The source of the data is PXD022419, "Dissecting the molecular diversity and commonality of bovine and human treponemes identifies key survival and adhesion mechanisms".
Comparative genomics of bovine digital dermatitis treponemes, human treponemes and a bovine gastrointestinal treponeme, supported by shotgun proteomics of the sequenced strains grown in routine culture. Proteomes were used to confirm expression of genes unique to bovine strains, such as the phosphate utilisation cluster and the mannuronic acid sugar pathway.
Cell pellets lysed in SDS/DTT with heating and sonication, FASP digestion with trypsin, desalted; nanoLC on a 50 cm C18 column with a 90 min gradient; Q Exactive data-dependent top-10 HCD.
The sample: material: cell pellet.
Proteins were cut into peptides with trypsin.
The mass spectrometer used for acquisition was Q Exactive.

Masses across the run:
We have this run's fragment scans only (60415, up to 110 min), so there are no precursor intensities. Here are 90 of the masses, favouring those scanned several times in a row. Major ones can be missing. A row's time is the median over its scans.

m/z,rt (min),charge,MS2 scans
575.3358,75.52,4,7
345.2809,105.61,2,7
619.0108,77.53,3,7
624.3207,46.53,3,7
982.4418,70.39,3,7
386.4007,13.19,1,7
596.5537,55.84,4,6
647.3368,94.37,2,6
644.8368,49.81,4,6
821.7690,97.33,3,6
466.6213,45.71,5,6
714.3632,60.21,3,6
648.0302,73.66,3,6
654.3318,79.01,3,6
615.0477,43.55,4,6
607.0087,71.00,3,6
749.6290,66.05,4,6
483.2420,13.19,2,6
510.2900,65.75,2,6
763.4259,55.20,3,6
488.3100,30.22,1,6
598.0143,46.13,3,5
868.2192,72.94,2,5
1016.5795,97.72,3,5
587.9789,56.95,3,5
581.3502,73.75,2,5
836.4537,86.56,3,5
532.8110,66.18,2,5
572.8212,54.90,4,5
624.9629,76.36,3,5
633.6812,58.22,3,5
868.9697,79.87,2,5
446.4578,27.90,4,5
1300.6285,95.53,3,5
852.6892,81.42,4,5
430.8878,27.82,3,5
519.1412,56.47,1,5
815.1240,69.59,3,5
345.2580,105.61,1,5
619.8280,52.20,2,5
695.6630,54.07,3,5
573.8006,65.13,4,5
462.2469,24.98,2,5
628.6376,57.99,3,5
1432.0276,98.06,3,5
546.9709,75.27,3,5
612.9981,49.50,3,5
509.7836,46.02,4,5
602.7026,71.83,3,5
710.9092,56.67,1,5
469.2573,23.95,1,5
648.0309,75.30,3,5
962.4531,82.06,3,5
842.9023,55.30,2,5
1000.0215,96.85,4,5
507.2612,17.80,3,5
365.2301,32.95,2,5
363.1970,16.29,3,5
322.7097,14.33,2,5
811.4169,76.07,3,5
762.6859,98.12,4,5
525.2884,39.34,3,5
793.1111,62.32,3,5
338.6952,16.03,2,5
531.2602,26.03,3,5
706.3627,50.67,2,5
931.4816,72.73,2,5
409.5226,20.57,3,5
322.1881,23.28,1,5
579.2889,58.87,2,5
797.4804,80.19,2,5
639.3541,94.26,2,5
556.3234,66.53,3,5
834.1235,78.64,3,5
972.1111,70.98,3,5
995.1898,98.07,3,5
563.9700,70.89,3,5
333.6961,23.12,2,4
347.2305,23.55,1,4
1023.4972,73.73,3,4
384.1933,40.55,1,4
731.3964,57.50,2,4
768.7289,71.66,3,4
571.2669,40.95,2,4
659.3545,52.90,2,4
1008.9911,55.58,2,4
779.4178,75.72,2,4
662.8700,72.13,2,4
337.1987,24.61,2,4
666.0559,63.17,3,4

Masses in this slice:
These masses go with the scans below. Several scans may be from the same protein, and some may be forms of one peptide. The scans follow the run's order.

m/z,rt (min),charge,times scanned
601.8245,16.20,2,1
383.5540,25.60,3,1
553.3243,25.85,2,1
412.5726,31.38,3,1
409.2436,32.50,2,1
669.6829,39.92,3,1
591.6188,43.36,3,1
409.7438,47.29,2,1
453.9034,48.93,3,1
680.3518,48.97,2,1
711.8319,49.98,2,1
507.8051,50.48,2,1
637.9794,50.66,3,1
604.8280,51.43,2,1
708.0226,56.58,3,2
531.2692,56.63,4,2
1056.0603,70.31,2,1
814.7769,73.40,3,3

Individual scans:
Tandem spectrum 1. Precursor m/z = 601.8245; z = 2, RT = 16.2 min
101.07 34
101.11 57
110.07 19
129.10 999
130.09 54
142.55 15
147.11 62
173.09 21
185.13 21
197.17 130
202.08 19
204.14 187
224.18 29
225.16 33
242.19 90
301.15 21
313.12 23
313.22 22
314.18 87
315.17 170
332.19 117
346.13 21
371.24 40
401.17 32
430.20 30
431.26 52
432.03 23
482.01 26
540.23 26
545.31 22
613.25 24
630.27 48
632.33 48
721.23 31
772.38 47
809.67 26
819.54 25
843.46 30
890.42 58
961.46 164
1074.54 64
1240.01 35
Match: KLAEESNVQGK
Estimated confidence: 0.99
From: Methyl-accepting chemotaxis protein (FUT82_12410, A0AAE6IUZ8, Treponema phagedenis)
Annotation: 101.07 (imm Q), 101.11 (a1), 129.10 (y1-H2O), 130.09 (y1-NH3), 147.11 (y1), 185.13 (int LA), 202.08 (int SN), 204.14 (y2), 224.18 (b2-H2O), 225.16 (b2-NH3), 242.19 (b2), 301.15 (int SNV), 313.22 (b3), 314.18 (y3-H2O), 315.17 (y3-NH3), 332.19 (y3), 346.13 (int EES), 430.20 (int ESNV), 431.26 (y4), 545.31 (y5), 632.33 (y6), 772.38 (b7), 890.42 (y8), 961.46 (y9), 1074.54 (y10)

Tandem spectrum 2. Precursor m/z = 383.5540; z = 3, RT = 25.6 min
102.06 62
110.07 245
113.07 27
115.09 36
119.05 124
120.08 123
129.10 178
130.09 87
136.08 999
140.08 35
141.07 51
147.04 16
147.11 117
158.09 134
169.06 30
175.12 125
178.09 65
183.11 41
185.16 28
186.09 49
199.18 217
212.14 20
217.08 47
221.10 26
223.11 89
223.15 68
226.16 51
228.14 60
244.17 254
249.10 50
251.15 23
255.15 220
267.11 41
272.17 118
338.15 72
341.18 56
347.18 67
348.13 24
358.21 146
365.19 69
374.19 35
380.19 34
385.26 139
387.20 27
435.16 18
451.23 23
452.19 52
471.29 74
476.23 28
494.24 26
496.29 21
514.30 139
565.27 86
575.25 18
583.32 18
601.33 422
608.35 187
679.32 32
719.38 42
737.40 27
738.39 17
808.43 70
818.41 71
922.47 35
Match: LINAEHINPK
Estimated confidence: 0.99
From: Glycerol-3-phosphate dehydrogenase [NAD(P)+] (gpsA, A0A0B7GXJ9, Treponema phagedenis)
Annotation: 102.06 (imm E), 110.07 (imm H), 129.10 (y1-H2O), 130.09 (y1-NH3), 147.11 (y1), 199.18 (a2), 226.16 (y2-H2O), 244.17 (y2), 338.15 (int AEH), 341.18 (y3-NH3), 358.21 (y3), 365.19 (int HIN), 380.19 (int EHI), 451.23 (int AEHI), 452.19 (int NAEH), 471.29 (y4), 494.24 (int EHIN), 608.35 (y5), 719.38 (y6-H2O), 737.40 (y6), 808.43 (y7), 922.47 (y8)

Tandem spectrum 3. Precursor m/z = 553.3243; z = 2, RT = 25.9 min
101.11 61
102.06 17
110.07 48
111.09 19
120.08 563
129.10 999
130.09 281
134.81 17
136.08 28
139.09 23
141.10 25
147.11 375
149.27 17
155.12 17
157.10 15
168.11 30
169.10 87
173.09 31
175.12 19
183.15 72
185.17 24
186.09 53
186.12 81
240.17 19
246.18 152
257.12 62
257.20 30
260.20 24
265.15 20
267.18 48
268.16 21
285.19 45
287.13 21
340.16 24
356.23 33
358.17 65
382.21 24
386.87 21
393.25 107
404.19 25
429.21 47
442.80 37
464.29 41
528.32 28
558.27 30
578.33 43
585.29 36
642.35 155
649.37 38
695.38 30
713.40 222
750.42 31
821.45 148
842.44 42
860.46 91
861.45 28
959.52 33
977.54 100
Match: KGVATANAFVK
Estimated confidence: 0.99
From: Methyl-accepting chemotaxis protein (FUT82_12410, A0AAE6IUZ8, Treponema phagedenis)
Annotation: 101.11 (a1), 120.08 (imm F), 129.10 (y1-H2O), 130.09 (y1-NH3), 147.11 (y1), 157.10 (int GV), 168.11 (b2-H2O), 169.10 (b2-NH3), 173.09 (int AT), 186.09 (int AN), 186.12 (b2), 246.18 (y2), 257.12 (int ANA), 257.20 (a3), 267.18 (b3-H2O), 268.16 (b3-NH3), 285.19 (b3), 287.13 (int TAN), 356.23 (b4), 358.17 (int ATAN), 393.25 (y3), 464.29 (y4), 528.32 (b6), 578.33 (y5), 642.35 (b7), 649.37 (y6), 695.38 (b8-H2O), 713.40 (b8), 750.42 (y7), 821.45 (y8), 842.44 (b9-H2O), 860.46 (b9), 977.54 (y10)

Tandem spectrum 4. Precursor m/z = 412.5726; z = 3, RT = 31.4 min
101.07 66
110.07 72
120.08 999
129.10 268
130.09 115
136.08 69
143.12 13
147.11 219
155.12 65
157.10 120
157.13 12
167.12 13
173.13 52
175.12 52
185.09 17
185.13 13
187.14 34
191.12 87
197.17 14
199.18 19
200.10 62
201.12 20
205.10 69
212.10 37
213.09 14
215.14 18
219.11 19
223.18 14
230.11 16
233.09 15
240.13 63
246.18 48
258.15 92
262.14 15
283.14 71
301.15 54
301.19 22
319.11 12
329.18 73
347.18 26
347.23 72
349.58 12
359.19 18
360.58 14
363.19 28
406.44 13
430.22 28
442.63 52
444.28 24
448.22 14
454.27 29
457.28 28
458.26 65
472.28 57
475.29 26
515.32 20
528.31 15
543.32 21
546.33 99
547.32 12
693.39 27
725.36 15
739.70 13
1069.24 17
Match: KETIAFAQTVK
Estimated confidence: 0.99
From: Methyl-accepting chemotaxis protein (FUT82_12410, A0AAE6IUZ8, Treponema phagedenis)
Annotation: 101.07 (imm Q), 120.08 (imm F), 129.10 (y1-H2O), 130.09 (y1-NH3), 147.11 (y1), 157.13 (int IA-CO), 173.13 (int TV-CO), 185.13 (int IA), 187.14 (int TI-CO), 191.12 (int AF-CO), 200.10 (int AQ), 201.12 (int TV), 212.10 (int QT-H2O), 215.14 (int TI), 219.11 (int AF), 230.11 (int QT), 240.13 (b2-H2O), 246.18 (y2), 258.15 (b2), 283.14 (int AQT-H2O), 301.15 (int AQT), 329.18 (int QTV), 347.23 (y3), 359.19 (b3), 444.28 (a4), 448.22 (int FAQT), 454.27 (b4-H2O), 457.28 (y4-H2O), 458.26 (y4-NH3), 472.28 (b4), 475.29 (y4), 515.32 (a5), 543.32 (b5), 546.33 (y5), 693.39 (y6)

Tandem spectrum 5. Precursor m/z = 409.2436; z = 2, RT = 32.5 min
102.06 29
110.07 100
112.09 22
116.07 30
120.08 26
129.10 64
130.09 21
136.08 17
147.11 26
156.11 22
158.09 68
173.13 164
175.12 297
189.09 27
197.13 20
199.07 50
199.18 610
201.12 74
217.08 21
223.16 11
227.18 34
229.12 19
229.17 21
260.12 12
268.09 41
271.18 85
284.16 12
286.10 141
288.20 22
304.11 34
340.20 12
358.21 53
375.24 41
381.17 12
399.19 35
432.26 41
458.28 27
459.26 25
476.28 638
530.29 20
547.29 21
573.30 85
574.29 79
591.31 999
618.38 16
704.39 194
Match: LIDTSIR
Estimated confidence: 0.99
From: Methyl-accepting chemotaxis protein (FUT82_12410, A0AAE6IUZ8, Treponema phagedenis)
Annotation: 112.09 (imm R-NH3), 158.09 (y1-NH3), 173.13 (int SI-CO), 175.12 (y1), 189.09 (int TS), 199.07 (int DT-H2O), 199.18 (a2), 201.12 (int SI), 217.08 (int DT), 227.18 (b2), 229.12 (int ID), 271.18 (y2-NH3), 286.10 (int DTS-H2O), 288.20 (y2), 304.11 (int DTS), 358.21 (y3-NH3), 375.24 (y3), 458.28 (y4-H2O), 459.26 (y4-NH3), 476.28 (y4), 573.30 (y5-H2O), 574.29 (y5-NH3), 591.31 (y5), 704.39 (y6)

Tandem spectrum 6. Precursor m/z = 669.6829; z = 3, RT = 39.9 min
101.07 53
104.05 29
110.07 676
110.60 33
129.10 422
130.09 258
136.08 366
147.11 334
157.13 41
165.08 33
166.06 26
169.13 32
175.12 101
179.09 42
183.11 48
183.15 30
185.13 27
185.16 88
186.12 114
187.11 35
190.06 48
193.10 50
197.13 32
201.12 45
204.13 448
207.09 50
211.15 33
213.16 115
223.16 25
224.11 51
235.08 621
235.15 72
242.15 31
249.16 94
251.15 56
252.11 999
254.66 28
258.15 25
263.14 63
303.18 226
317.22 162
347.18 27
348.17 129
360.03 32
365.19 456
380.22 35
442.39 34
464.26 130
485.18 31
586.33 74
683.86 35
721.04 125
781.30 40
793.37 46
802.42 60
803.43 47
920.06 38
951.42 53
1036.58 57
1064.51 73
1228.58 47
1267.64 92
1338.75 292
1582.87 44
Match: NHLVYISGPSHGEEVALGK
Estimated confidence: 0.90
From: Glycerol-3-phosphate dehydrogenase [NAD(P)+] (gpsA, A0A0B7GXJ9, Treponema phagedenis)
Annotation: 110.07 (imm H), 129.10 (y1-H2O), 130.09 (y1-NH3), 136.08 (imm Y), 147.11 (y1), 157.13 (int AL-CO), 183.11 (int IS-H2O), 185.13 (int AL), 185.16 (int LV-CO), 186.12 (y2-H2O), 187.11 (y2-NH3), 201.12 (int IS), 204.13 (y2), 213.16 (int LV), 223.16 (int HL-CO), 224.11 (a2), 235.08 (b2-NH3), 235.15 (int VY-CO), 242.15 (int ALG), 251.15 (int HL), 252.11 (b2), 258.15 (int ISG), 263.14 (int VY), 317.22 (y3), 347.18 (b3-H2O), 348.17 (b3-NH3), 365.19 (b3), 464.26 (b4), 1267.64 (y13)

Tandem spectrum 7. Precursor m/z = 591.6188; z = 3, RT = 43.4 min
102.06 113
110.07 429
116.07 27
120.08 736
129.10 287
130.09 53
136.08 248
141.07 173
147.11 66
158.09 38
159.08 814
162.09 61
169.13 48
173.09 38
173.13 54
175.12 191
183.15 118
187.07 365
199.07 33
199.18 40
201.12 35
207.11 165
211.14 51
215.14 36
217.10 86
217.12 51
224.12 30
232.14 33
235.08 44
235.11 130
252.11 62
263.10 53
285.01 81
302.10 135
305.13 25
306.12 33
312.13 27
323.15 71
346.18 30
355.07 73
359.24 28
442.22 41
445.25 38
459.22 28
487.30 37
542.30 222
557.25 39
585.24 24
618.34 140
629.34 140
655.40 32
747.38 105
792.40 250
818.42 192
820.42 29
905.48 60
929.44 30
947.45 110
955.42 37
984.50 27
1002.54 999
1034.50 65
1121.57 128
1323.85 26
Match: DADFANHPIYSPVNGR
Estimated confidence: 0.99
From: Methyl-accepting chemotaxis protein (FUT82_12410, A0AAE6IUZ8, Treponema phagedenis)
Annotation: 110.07 (imm H), 120.08 (imm F), 136.08 (imm Y), 158.09 (y1-NH3), 159.08 (a2), 175.12 (y1), 183.15 (int PI-CO), 187.07 (b2), 211.14 (int PI), 224.12 (int NH-CO), 232.14 (y2), 252.11 (int NH), 263.10 (int DF), 302.10 (b3), 323.15 (int ANH), 346.18 (y3), 445.25 (y4), 542.30 (y5), 629.34 (y6), 792.40 (y7), 905.48 (y8), 1002.54 (y9)
Looks chimeric with: FSEAEMQALR/2 at m/z 591.29, with 235.11 (b2), 359.24 (y3), 487.30 (y4), 618.34 (y5), 747.38 (y6), 818.42 (y7), 1034.50 (y9)

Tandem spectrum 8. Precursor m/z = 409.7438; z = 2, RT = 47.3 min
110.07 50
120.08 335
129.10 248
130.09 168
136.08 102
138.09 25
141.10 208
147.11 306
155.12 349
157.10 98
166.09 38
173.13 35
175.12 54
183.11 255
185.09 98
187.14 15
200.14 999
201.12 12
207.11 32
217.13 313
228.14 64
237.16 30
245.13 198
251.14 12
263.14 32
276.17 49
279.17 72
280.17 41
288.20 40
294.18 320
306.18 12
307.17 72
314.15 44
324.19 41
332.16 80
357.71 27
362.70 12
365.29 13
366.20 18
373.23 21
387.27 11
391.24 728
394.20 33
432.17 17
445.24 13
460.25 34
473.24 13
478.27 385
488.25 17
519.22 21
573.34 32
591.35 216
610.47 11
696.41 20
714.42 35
Match: NILSPFK
Estimated confidence: 0.98
From: Glycerol-3-phosphate dehydrogenase [NAD(P)+] (gpsA, A0A0B7GXJ9, Treponema phagedenis)
Annotation: 120.08 (imm F), 129.10 (y1-H2O), 130.09 (y1-NH3), 147.11 (y1), 157.10 (int SP-CO), 173.13 (int LS-CO), 183.11 (int LS-H2O), 185.09 (int SP), 200.14 (a2), 201.12 (int LS), 217.13 (int PF-CO), 228.14 (b2), 245.13 (int PF), 276.17 (y2-H2O), 294.18 (y2), 314.15 (int SPF-H2O), 324.19 (b3-NH3), 332.16 (int SPF), 373.23 (y3-H2O), 391.24 (y3), 460.25 (y4-H2O), 478.27 (y4), 573.34 (y5-H2O), 591.35 (y5)

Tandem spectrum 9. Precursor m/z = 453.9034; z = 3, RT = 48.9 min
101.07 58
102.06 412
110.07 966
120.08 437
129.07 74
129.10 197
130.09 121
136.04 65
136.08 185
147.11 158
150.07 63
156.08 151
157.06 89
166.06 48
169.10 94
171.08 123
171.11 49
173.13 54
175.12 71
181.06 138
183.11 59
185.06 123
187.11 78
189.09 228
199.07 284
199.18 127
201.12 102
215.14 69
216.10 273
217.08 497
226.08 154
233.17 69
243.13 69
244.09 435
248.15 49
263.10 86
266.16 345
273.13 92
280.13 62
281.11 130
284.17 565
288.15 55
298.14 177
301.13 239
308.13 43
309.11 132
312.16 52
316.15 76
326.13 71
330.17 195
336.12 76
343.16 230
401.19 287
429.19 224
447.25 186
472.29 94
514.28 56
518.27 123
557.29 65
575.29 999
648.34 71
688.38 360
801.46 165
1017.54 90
Match: NEVSELLGAYHK
Estimated confidence: 0.99
From: Methyl-accepting chemotaxis protein (FUT82_12410, A0AAE6IUZ8, Treponema phagedenis)
Annotation: 101.07 (int GA-CO), 102.06 (imm E), 110.07 (imm H), 129.07 (int GA), 129.10 (y1-H2O), 130.09 (y1-NH3), 136.08 (imm Y), 147.11 (y1), 169.10 (int VS-H2O), 171.11 (int LG), 187.11 (int VS), 189.09 (int SE-CO), 199.07 (int SE-H2O), 215.14 (int EL-CO), 216.10 (a2), 217.08 (int SE), 226.08 (b2-H2O), 243.13 (int EL), 244.09 (b2), 266.16 (y2-H2O), 273.13 (int YH-CO), 284.17 (y2), 288.15 (y5++), 298.14 (int EVS-H2O), 301.13 (int YH), 312.16 (int SEL-H2O), 316.15 (int EVS), 326.13 (b3-NH3), 330.17 (int SEL), 343.16 (b3), 429.19 (int GAYH), 518.27 (y4), 575.29 (y5), 688.38 (y6), 801.46 (y7), 1017.54 (y9)

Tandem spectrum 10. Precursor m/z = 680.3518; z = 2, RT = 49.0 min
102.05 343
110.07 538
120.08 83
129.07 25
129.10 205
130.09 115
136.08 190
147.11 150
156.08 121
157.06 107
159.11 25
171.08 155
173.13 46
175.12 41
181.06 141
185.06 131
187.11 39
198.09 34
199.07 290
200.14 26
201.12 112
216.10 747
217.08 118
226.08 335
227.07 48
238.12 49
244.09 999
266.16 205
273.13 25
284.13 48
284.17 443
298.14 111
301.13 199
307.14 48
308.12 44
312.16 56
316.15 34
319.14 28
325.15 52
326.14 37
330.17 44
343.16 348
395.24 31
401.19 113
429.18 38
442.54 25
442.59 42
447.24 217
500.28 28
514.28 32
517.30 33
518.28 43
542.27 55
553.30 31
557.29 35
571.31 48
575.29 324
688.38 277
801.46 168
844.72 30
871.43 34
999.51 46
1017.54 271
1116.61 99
The same neutral mass as scan 9, in a different charge state and at about the same time. The peaks in common include scan 9's b2, b3, y1, y2, y5, y6, y7 and y9.
Match: NEVSELLGAYHK
Estimated confidence: 0.99
From: Methyl-accepting chemotaxis protein (FUT82_12410, A0AAE6IUZ8, Treponema phagedenis)
Annotation: 102.05 (imm E), 110.07 (imm H), 129.07 (int GA), 129.10 (y1-H2O), 130.09 (y1-NH3), 136.08 (imm Y), 147.11 (y1), 159.11 (int VS-CO), 187.11 (int VS), 199.07 (int SE-H2O), 216.10 (a2), 217.08 (int SE), 226.08 (b2-H2O), 227.07 (b2-NH3), 244.09 (b2), 266.16 (y2-H2O), 273.13 (int YH-CO), 284.17 (y2), 298.14 (int EVS-H2O), 301.13 (int YH), 312.16 (int SEL-H2O), 316.15 (int EVS), 325.15 (b3-H2O), 326.14 (b3-NH3), 330.17 (int SEL), 343.16 (b3), 447.24 (y3), 575.29 (y5), 688.38 (y6), 801.46 (y7), 1017.54 (y9), 1116.61 (y10)

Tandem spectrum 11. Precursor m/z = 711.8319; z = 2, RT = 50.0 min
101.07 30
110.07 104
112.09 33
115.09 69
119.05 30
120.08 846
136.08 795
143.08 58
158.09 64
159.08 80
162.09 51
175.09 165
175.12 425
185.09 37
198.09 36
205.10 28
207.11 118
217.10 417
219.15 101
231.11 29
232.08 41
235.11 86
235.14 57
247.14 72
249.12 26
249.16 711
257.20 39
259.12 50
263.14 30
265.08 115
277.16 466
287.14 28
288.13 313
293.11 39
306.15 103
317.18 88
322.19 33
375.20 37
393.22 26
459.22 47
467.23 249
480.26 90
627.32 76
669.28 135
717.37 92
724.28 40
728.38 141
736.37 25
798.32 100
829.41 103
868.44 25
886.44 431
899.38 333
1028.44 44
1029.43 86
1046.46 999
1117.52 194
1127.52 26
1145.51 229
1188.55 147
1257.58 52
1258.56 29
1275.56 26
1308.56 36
Match: FSAAC[+57.0215]GTTFSAFR
Estimated confidence: 0.99
From: Probable membrane transporter protein (FUT82_14220, A0A0B7GXT5, Treponema phagedenis)
Annotation: 112.09 (imm R-NH3), 115.09 (int AA-CO), 120.08 (imm F), 143.08 (int AA), 158.09 (y1-NH3), 159.08 (int SA), 175.12 (y1), 207.11 (a2), 217.10 (b2-H2O), 231.11 (int TF-H2O), 232.08 (int AC[+57.0215]), 235.11 (b2), 249.12 (int TF), 288.13 (b3-H2O), 306.15 (b3), 322.19 (y2), 393.22 (y3), 480.26 (y4), 627.32 (y5), 728.38 (y6), 829.41 (y7), 868.44 (y8-H2O), 886.44 (y8), 1028.44 (y9-H2O), 1029.43 (y9-NH3), 1046.46 (y9), 1117.52 (y10), 1188.55 (y11), 1257.58 (y12-H2O), 1258.56 (y12-NH3), 1275.56 (y12)
Looks chimeric with: IYVFTESDYER/2 at m/z 711.33, with 277.16 (b2), 467.23 (y3), 669.28 (y5), 798.32 (y6), 899.38 (y7), 1145.51 (y9)

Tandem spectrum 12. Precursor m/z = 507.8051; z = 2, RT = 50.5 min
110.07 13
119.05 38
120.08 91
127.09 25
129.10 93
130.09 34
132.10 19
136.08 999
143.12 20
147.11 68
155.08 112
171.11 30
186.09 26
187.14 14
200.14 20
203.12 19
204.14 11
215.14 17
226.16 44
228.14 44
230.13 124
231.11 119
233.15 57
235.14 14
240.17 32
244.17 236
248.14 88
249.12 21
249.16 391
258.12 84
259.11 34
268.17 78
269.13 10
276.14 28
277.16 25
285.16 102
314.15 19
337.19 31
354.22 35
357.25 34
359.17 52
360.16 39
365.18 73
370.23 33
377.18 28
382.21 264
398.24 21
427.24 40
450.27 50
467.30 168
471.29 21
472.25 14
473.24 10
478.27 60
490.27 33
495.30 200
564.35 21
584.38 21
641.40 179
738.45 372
Match: YLPGINLPK
Estimated confidence: 0.99
From: Glycerol-3-phosphate dehydrogenase [NAD(P)+] (gpsA, A0A0B7GXJ9, Treponema phagedenis)
Annotation: 127.09 (int PG-CO), 129.10 (y1-H2O), 130.09 (y1-NH3), 136.08 (imm Y), 143.12 (int GI-CO), 147.11 (y1), 155.08 (int PG), 171.11 (int GI), 200.14 (int IN-CO), 226.16 (y2-H2O), 228.14 (int IN), 244.17 (y2), 249.16 (a2), 268.17 (int LPG), 277.16 (b2), 285.16 (int GIN), 357.25 (y3), 382.21 (int PGIN), 398.24 (int GINL), 471.29 (y4), 495.30 (int PGINL), 584.38 (y5), 641.40 (y6), 738.45 (y7)

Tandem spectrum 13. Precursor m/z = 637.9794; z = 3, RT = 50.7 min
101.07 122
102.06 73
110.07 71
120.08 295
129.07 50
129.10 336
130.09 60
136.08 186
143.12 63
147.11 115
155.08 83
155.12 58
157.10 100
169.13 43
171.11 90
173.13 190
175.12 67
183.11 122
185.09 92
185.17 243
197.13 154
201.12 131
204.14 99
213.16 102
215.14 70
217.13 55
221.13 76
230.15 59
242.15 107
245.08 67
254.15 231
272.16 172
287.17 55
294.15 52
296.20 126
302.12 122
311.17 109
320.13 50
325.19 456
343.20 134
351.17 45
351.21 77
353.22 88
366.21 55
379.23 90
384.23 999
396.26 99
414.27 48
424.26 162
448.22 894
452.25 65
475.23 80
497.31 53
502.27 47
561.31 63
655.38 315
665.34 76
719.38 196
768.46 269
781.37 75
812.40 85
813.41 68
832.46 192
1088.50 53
Match: VIEDVTSASTQAEETFGK
Estimated confidence: 0.90
From: Methyl-accepting chemotaxis protein (FUT82_12410, A0AAE6IUZ8, Treponema phagedenis)
Annotation: 101.07 (imm Q), 102.06 (imm E), 120.08 (imm F), 129.10 (y1-H2O), 130.09 (y1-NH3), 147.11 (y1), 185.17 (a2), 204.14 (y2), 213.16 (b2), 351.21 (y3), 452.25 (y4), 781.37 (y7)
Looks chimeric with: AGLTVIGTLPGM[+15.9949]K/2 at m/z 637.37, with 129.07 (b2), 242.15 (b3), 294.15 (y2), 343.20 (b4), 351.17 (y3), 448.22 (y4), 561.31 (y5), 719.38 (y7), 832.46 (y8)

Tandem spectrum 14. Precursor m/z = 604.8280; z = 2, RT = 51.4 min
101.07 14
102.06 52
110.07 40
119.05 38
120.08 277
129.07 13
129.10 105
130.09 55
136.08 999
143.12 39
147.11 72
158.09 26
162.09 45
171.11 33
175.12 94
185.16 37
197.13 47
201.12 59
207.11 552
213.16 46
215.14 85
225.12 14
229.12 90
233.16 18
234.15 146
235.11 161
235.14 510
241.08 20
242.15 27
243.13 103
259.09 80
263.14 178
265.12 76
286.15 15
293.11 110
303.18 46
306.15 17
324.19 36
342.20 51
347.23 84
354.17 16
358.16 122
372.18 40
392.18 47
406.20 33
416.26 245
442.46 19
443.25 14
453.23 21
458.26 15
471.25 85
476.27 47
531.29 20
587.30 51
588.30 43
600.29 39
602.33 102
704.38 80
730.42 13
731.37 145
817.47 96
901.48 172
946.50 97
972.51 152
Match: VYELVEEISK
Estimated confidence: 0.99
From: Methyl-accepting chemotaxis protein (FUT82_12410, A0AAE6IUZ8, Treponema phagedenis)
Annotation: 102.06 (imm E), 129.10 (y1-H2O), 130.09 (y1-NH3), 136.08 (imm Y), 147.11 (y1), 185.16 (int LV-CO), 201.12 (int IS), 213.16 (int LV), 215.14 (int EL-CO), 225.12 (int EL-H2O), 229.12 (int VE), 234.15 (y2), 235.14 (a2), 241.08 (int EE-H2O), 243.13 (int EL), 259.09 (int EE), 263.14 (b2), 265.12 (int YE-CO), 293.11 (int YE), 324.19 (int ELV-H2O), 342.20 (int ELV), 347.23 (y3), 354.17 (int EEI-H2O), 358.16 (int VEE), 372.18 (int EEI), 392.18 (b3), 406.20 (int YEL), 458.26 (y4-H2O), 471.25 (int ELVE), 476.27 (y4), 587.30 (y5-H2O), 704.38 (y6), 817.47 (y7), 946.50 (y8)
Looks chimeric with: SFAGLEADIGAR/2 at m/z 603.81, with 175.12 (y1), 235.11 (b2), 303.18 (y3), 306.15 (b3), 416.26 (y4), 531.29 (y5), 731.37 (y7), 901.48 (y9), 972.51 (y10)

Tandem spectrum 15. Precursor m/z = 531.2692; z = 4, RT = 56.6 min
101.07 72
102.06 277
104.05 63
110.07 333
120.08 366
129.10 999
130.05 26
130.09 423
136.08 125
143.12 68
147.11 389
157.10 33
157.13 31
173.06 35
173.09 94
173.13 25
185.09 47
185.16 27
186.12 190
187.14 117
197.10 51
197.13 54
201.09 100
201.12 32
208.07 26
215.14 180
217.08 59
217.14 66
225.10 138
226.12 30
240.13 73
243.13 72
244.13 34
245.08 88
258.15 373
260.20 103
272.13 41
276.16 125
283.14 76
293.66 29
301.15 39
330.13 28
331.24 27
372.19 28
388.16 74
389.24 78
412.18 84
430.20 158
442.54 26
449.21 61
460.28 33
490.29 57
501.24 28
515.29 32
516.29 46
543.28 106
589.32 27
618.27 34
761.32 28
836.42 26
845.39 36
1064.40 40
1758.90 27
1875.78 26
Match: GKDEIAEISHYFNQTIEK
Estimated confidence: 0.99
From: Methyl-accepting chemotaxis protein (FUT82_12410, A0AAE6IUZ8, Treponema phagedenis)
Annotation: 101.07 (imm Q), 102.06 (imm E), 110.07 (imm H), 120.08 (imm F), 129.10 (y1-H2O), 130.09 (y1-NH3), 136.08 (imm Y), 147.11 (y1), 173.09 (int AE-CO), 173.13 (int IS-CO), 186.12 (b2), 187.14 (int TI-CO), 197.10 (int SH-CO), 197.13 (int TI-H2O), 201.09 (int AE), 201.12 (int IS), 215.14 (int TI), 217.08 (int DE-CO), 225.10 (int SH), 243.13 (int EI), 244.13 (int KD), 245.08 (int DE), 258.15 (y2-H2O), 276.16 (y2), 283.14 (b3-H2O), 301.15 (b3), 372.19 (b7++), 388.16 (int SHY), 389.24 (y3), 412.18 (b4-H2O), 430.20 (b4), 490.29 (y4), 515.29 (a5), 543.28 (b5)

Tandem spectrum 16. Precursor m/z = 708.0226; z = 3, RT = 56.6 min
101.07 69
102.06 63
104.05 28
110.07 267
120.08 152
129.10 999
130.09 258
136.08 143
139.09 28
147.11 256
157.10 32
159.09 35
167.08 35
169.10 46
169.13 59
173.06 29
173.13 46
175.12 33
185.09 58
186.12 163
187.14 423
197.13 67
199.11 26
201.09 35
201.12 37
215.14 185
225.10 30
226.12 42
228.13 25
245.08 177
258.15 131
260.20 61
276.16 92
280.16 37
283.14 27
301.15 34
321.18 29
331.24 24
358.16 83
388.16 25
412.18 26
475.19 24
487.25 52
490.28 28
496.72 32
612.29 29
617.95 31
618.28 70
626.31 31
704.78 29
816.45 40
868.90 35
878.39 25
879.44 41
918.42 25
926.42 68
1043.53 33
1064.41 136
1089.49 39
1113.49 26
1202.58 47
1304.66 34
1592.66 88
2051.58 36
Same neutral mass as scan 15, in a different charge state and at about the same time. Shared peaks include scan 15's b2, b3, y1, y2 and y4.
Match: GKDEIAEISHYFNQTIEK
Estimated confidence: 0.90
From: Methyl-accepting chemotaxis protein (FUT82_12410, A0AAE6IUZ8, Treponema phagedenis)
Annotation: 101.07 (imm Q), 102.06 (imm E), 110.07 (imm H), 120.08 (imm F), 129.10 (y1-H2O), 130.09 (y1-NH3), 136.08 (imm Y), 147.11 (y1), 169.10 (b2-NH3), 186.12 (b2), 258.15 (y2-H2O), 276.16 (y2), 283.14 (b3-H2O), 301.15 (b3), 358.16 (int DEI), 388.16 (int SHY), 412.18 (b4-H2O), 490.28 (y4), 879.44 (y7)
Looks chimeric with: TILSNDFSAFSSK/2 at m/z 708.86, with 215.14 (b2), 321.18 (y3), 626.31 (y6), 1089.49 (y10), 1202.58 (y11)

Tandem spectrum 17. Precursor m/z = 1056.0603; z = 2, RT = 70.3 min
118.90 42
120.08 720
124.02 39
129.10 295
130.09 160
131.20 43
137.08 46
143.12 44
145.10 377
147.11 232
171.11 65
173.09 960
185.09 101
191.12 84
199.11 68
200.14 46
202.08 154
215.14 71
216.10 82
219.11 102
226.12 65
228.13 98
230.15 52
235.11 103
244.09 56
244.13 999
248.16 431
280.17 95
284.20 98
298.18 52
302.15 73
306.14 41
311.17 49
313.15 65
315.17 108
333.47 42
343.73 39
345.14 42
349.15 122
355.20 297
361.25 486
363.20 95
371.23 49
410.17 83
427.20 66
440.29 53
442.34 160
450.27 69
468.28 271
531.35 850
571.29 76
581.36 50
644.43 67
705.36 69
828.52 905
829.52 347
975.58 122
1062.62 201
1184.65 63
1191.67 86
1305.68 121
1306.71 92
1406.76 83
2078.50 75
Match: TAAFSNLTNESFPSIGILTK
Estimated confidence: 0.99
From: Glycerol-3-phosphate dehydrogenase [NAD(P)+] (gpsA, A0A0B7GXJ9, Treponema phagedenis)
Annotation: 120.08 (imm F), 129.10 (y1-H2O), 130.09 (y1-NH3), 143.12 (int IG-CO), 145.10 (a2), 147.11 (y1), 171.11 (int IG), 173.09 (b2), 185.09 (int PS), 191.12 (int AF-CO), 200.14 (int NL-CO), 202.08 (int SN), 215.14 (int LT), 216.10 (int TN), 219.11 (int AF), 226.12 (b3-H2O), 228.13 (int NL), 230.15 (y2-H2O), 235.11 (int FS), 244.09 (int NE), 244.13 (b3), 248.16 (y2), 280.17 (int PSI-H2O), 284.20 (int IGI), 298.18 (int PSI), 306.14 (int AFS), 315.17 (int SNL), 345.14 (int TNE), 349.15 (int FSN), 355.20 (int PSIG), 361.25 (y3), 371.23 (int SIGI), 468.28 (int PSIGI), 531.35 (y5), 644.43 (y6), 705.36 (b7), 828.52 (y8), 975.58 (y9), 1062.62 (y10), 1191.67 (y11), 1406.76 (y13)

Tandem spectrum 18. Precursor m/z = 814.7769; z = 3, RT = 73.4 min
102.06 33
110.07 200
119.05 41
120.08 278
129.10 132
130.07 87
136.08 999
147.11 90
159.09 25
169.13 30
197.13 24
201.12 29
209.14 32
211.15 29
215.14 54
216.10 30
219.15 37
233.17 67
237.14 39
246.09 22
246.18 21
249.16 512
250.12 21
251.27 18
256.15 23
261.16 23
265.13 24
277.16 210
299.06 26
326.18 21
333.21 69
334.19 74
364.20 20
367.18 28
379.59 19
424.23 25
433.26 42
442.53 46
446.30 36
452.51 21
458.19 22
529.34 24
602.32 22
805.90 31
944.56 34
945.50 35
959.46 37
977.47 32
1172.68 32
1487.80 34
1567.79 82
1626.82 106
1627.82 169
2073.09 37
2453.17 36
Match: YLFVPVHVQEAESPWTLISVK
Estimated confidence: 0.90
From: Methyl-accepting chemotaxis protein (FUT82_12410, A0AAE6IUZ8, Treponema phagedenis)
Annotation: 102.06 (imm E), 110.07 (imm H), 120.08 (imm F), 129.10 (y1-H2O), 136.08 (imm Y), 147.11 (y1), 159.09 (imm W), 169.13 (int VP-CO), 197.13 (int VP), 201.12 (int IS), 209.14 (int VH-CO), 215.14 (y4-NH3++), 233.17 (int LF-CO), 237.14 (int VH), 246.18 (y2), 249.16 (a2), 261.16 (int LF), 277.16 (b2), 333.21 (y3), 334.19 (int PVH), 424.23 (b3), 433.26 (int VPVH), 446.30 (y4), 458.19 (int QEAE), 602.32 (b5-H2O), 1487.80 (y13)

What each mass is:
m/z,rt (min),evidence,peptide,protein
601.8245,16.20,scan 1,KLAEESNVQGK,Methyl-accepting chemotaxis protein (A0AAE6IUZ8)
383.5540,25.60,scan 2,LINAEHINPK,gpsA
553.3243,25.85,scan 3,KGVATANAFVK,Methyl-accepting chemotaxis protein (A0AAE6IUZ8)
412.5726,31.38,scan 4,KETIAFAQTVK,Methyl-accepting chemotaxis protein (A0AAE6IUZ8)
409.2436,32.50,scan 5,LIDTSIR,Methyl-accepting chemotaxis protein (A0AAE6IUZ8)
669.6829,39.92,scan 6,NHLVYISGPSHGEEVALGK,gpsA
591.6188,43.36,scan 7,DADFANHPIYSPVNGR,Methyl-accepting chemotaxis protein (A0AAE6IUZ8)
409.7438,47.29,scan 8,NILSPFK,gpsA
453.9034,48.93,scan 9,NEVSELLGAYHK,Methyl-accepting chemotaxis protein (A0AAE6IUZ8)
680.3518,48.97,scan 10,NEVSELLGAYHK,Methyl-accepting chemotaxis protein (A0AAE6IUZ8)
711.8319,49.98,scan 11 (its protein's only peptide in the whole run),FSAAC[+57.0215]GTTFSAFR,Probable membrane transporter protein (A0A0B7GXT5) (rests on one peptide)
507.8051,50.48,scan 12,YLPGINLPK,gpsA
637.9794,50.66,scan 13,VIEDVTSASTQAEETFGK,Methyl-accepting chemotaxis protein (A0AAE6IUZ8)
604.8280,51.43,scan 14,VYELVEEISK,Methyl-accepting chemotaxis protein (A0AAE6IUZ8)
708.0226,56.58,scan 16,GKDEIAEISHYFNQTIEK,Methyl-accepting chemotaxis protein (A0AAE6IUZ8)
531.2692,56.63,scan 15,GKDEIAEISHYFNQTIEK,Methyl-accepting chemotaxis protein (A0AAE6IUZ8)
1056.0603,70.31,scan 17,TAAFSNLTNESFPSIGILTK,gpsA
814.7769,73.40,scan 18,YLFVPVHVQEAESPWTLISVK,Methyl-accepting chemotaxis protein (A0AAE6IUZ8)

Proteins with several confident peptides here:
- Scans 1, 3, 4, 5, 7, 9, 10, 13, 14, 15, 16 and 18: 10 peptides of Methyl-accepting chemotaxis protein (FUT82_12410, A0AAE6IUZ8, Treponema phagedenis). These scans cover residues 56-66, 99-105, 129-144, 283-294, 301-321, 389-406, 528-538, 591-601 and 613-640 of its 745 residues.
- Scans 2, 6, 8, 12 and 17: 5 peptides of Glycerol-3-phosphate dehydrogenase [NAD(P)+] (gpsA, A0A0B7GXJ9, Treponema phagedenis). These scans cover residues 39-57, 94-113, 140-158 and 284-290 of its 351 residues.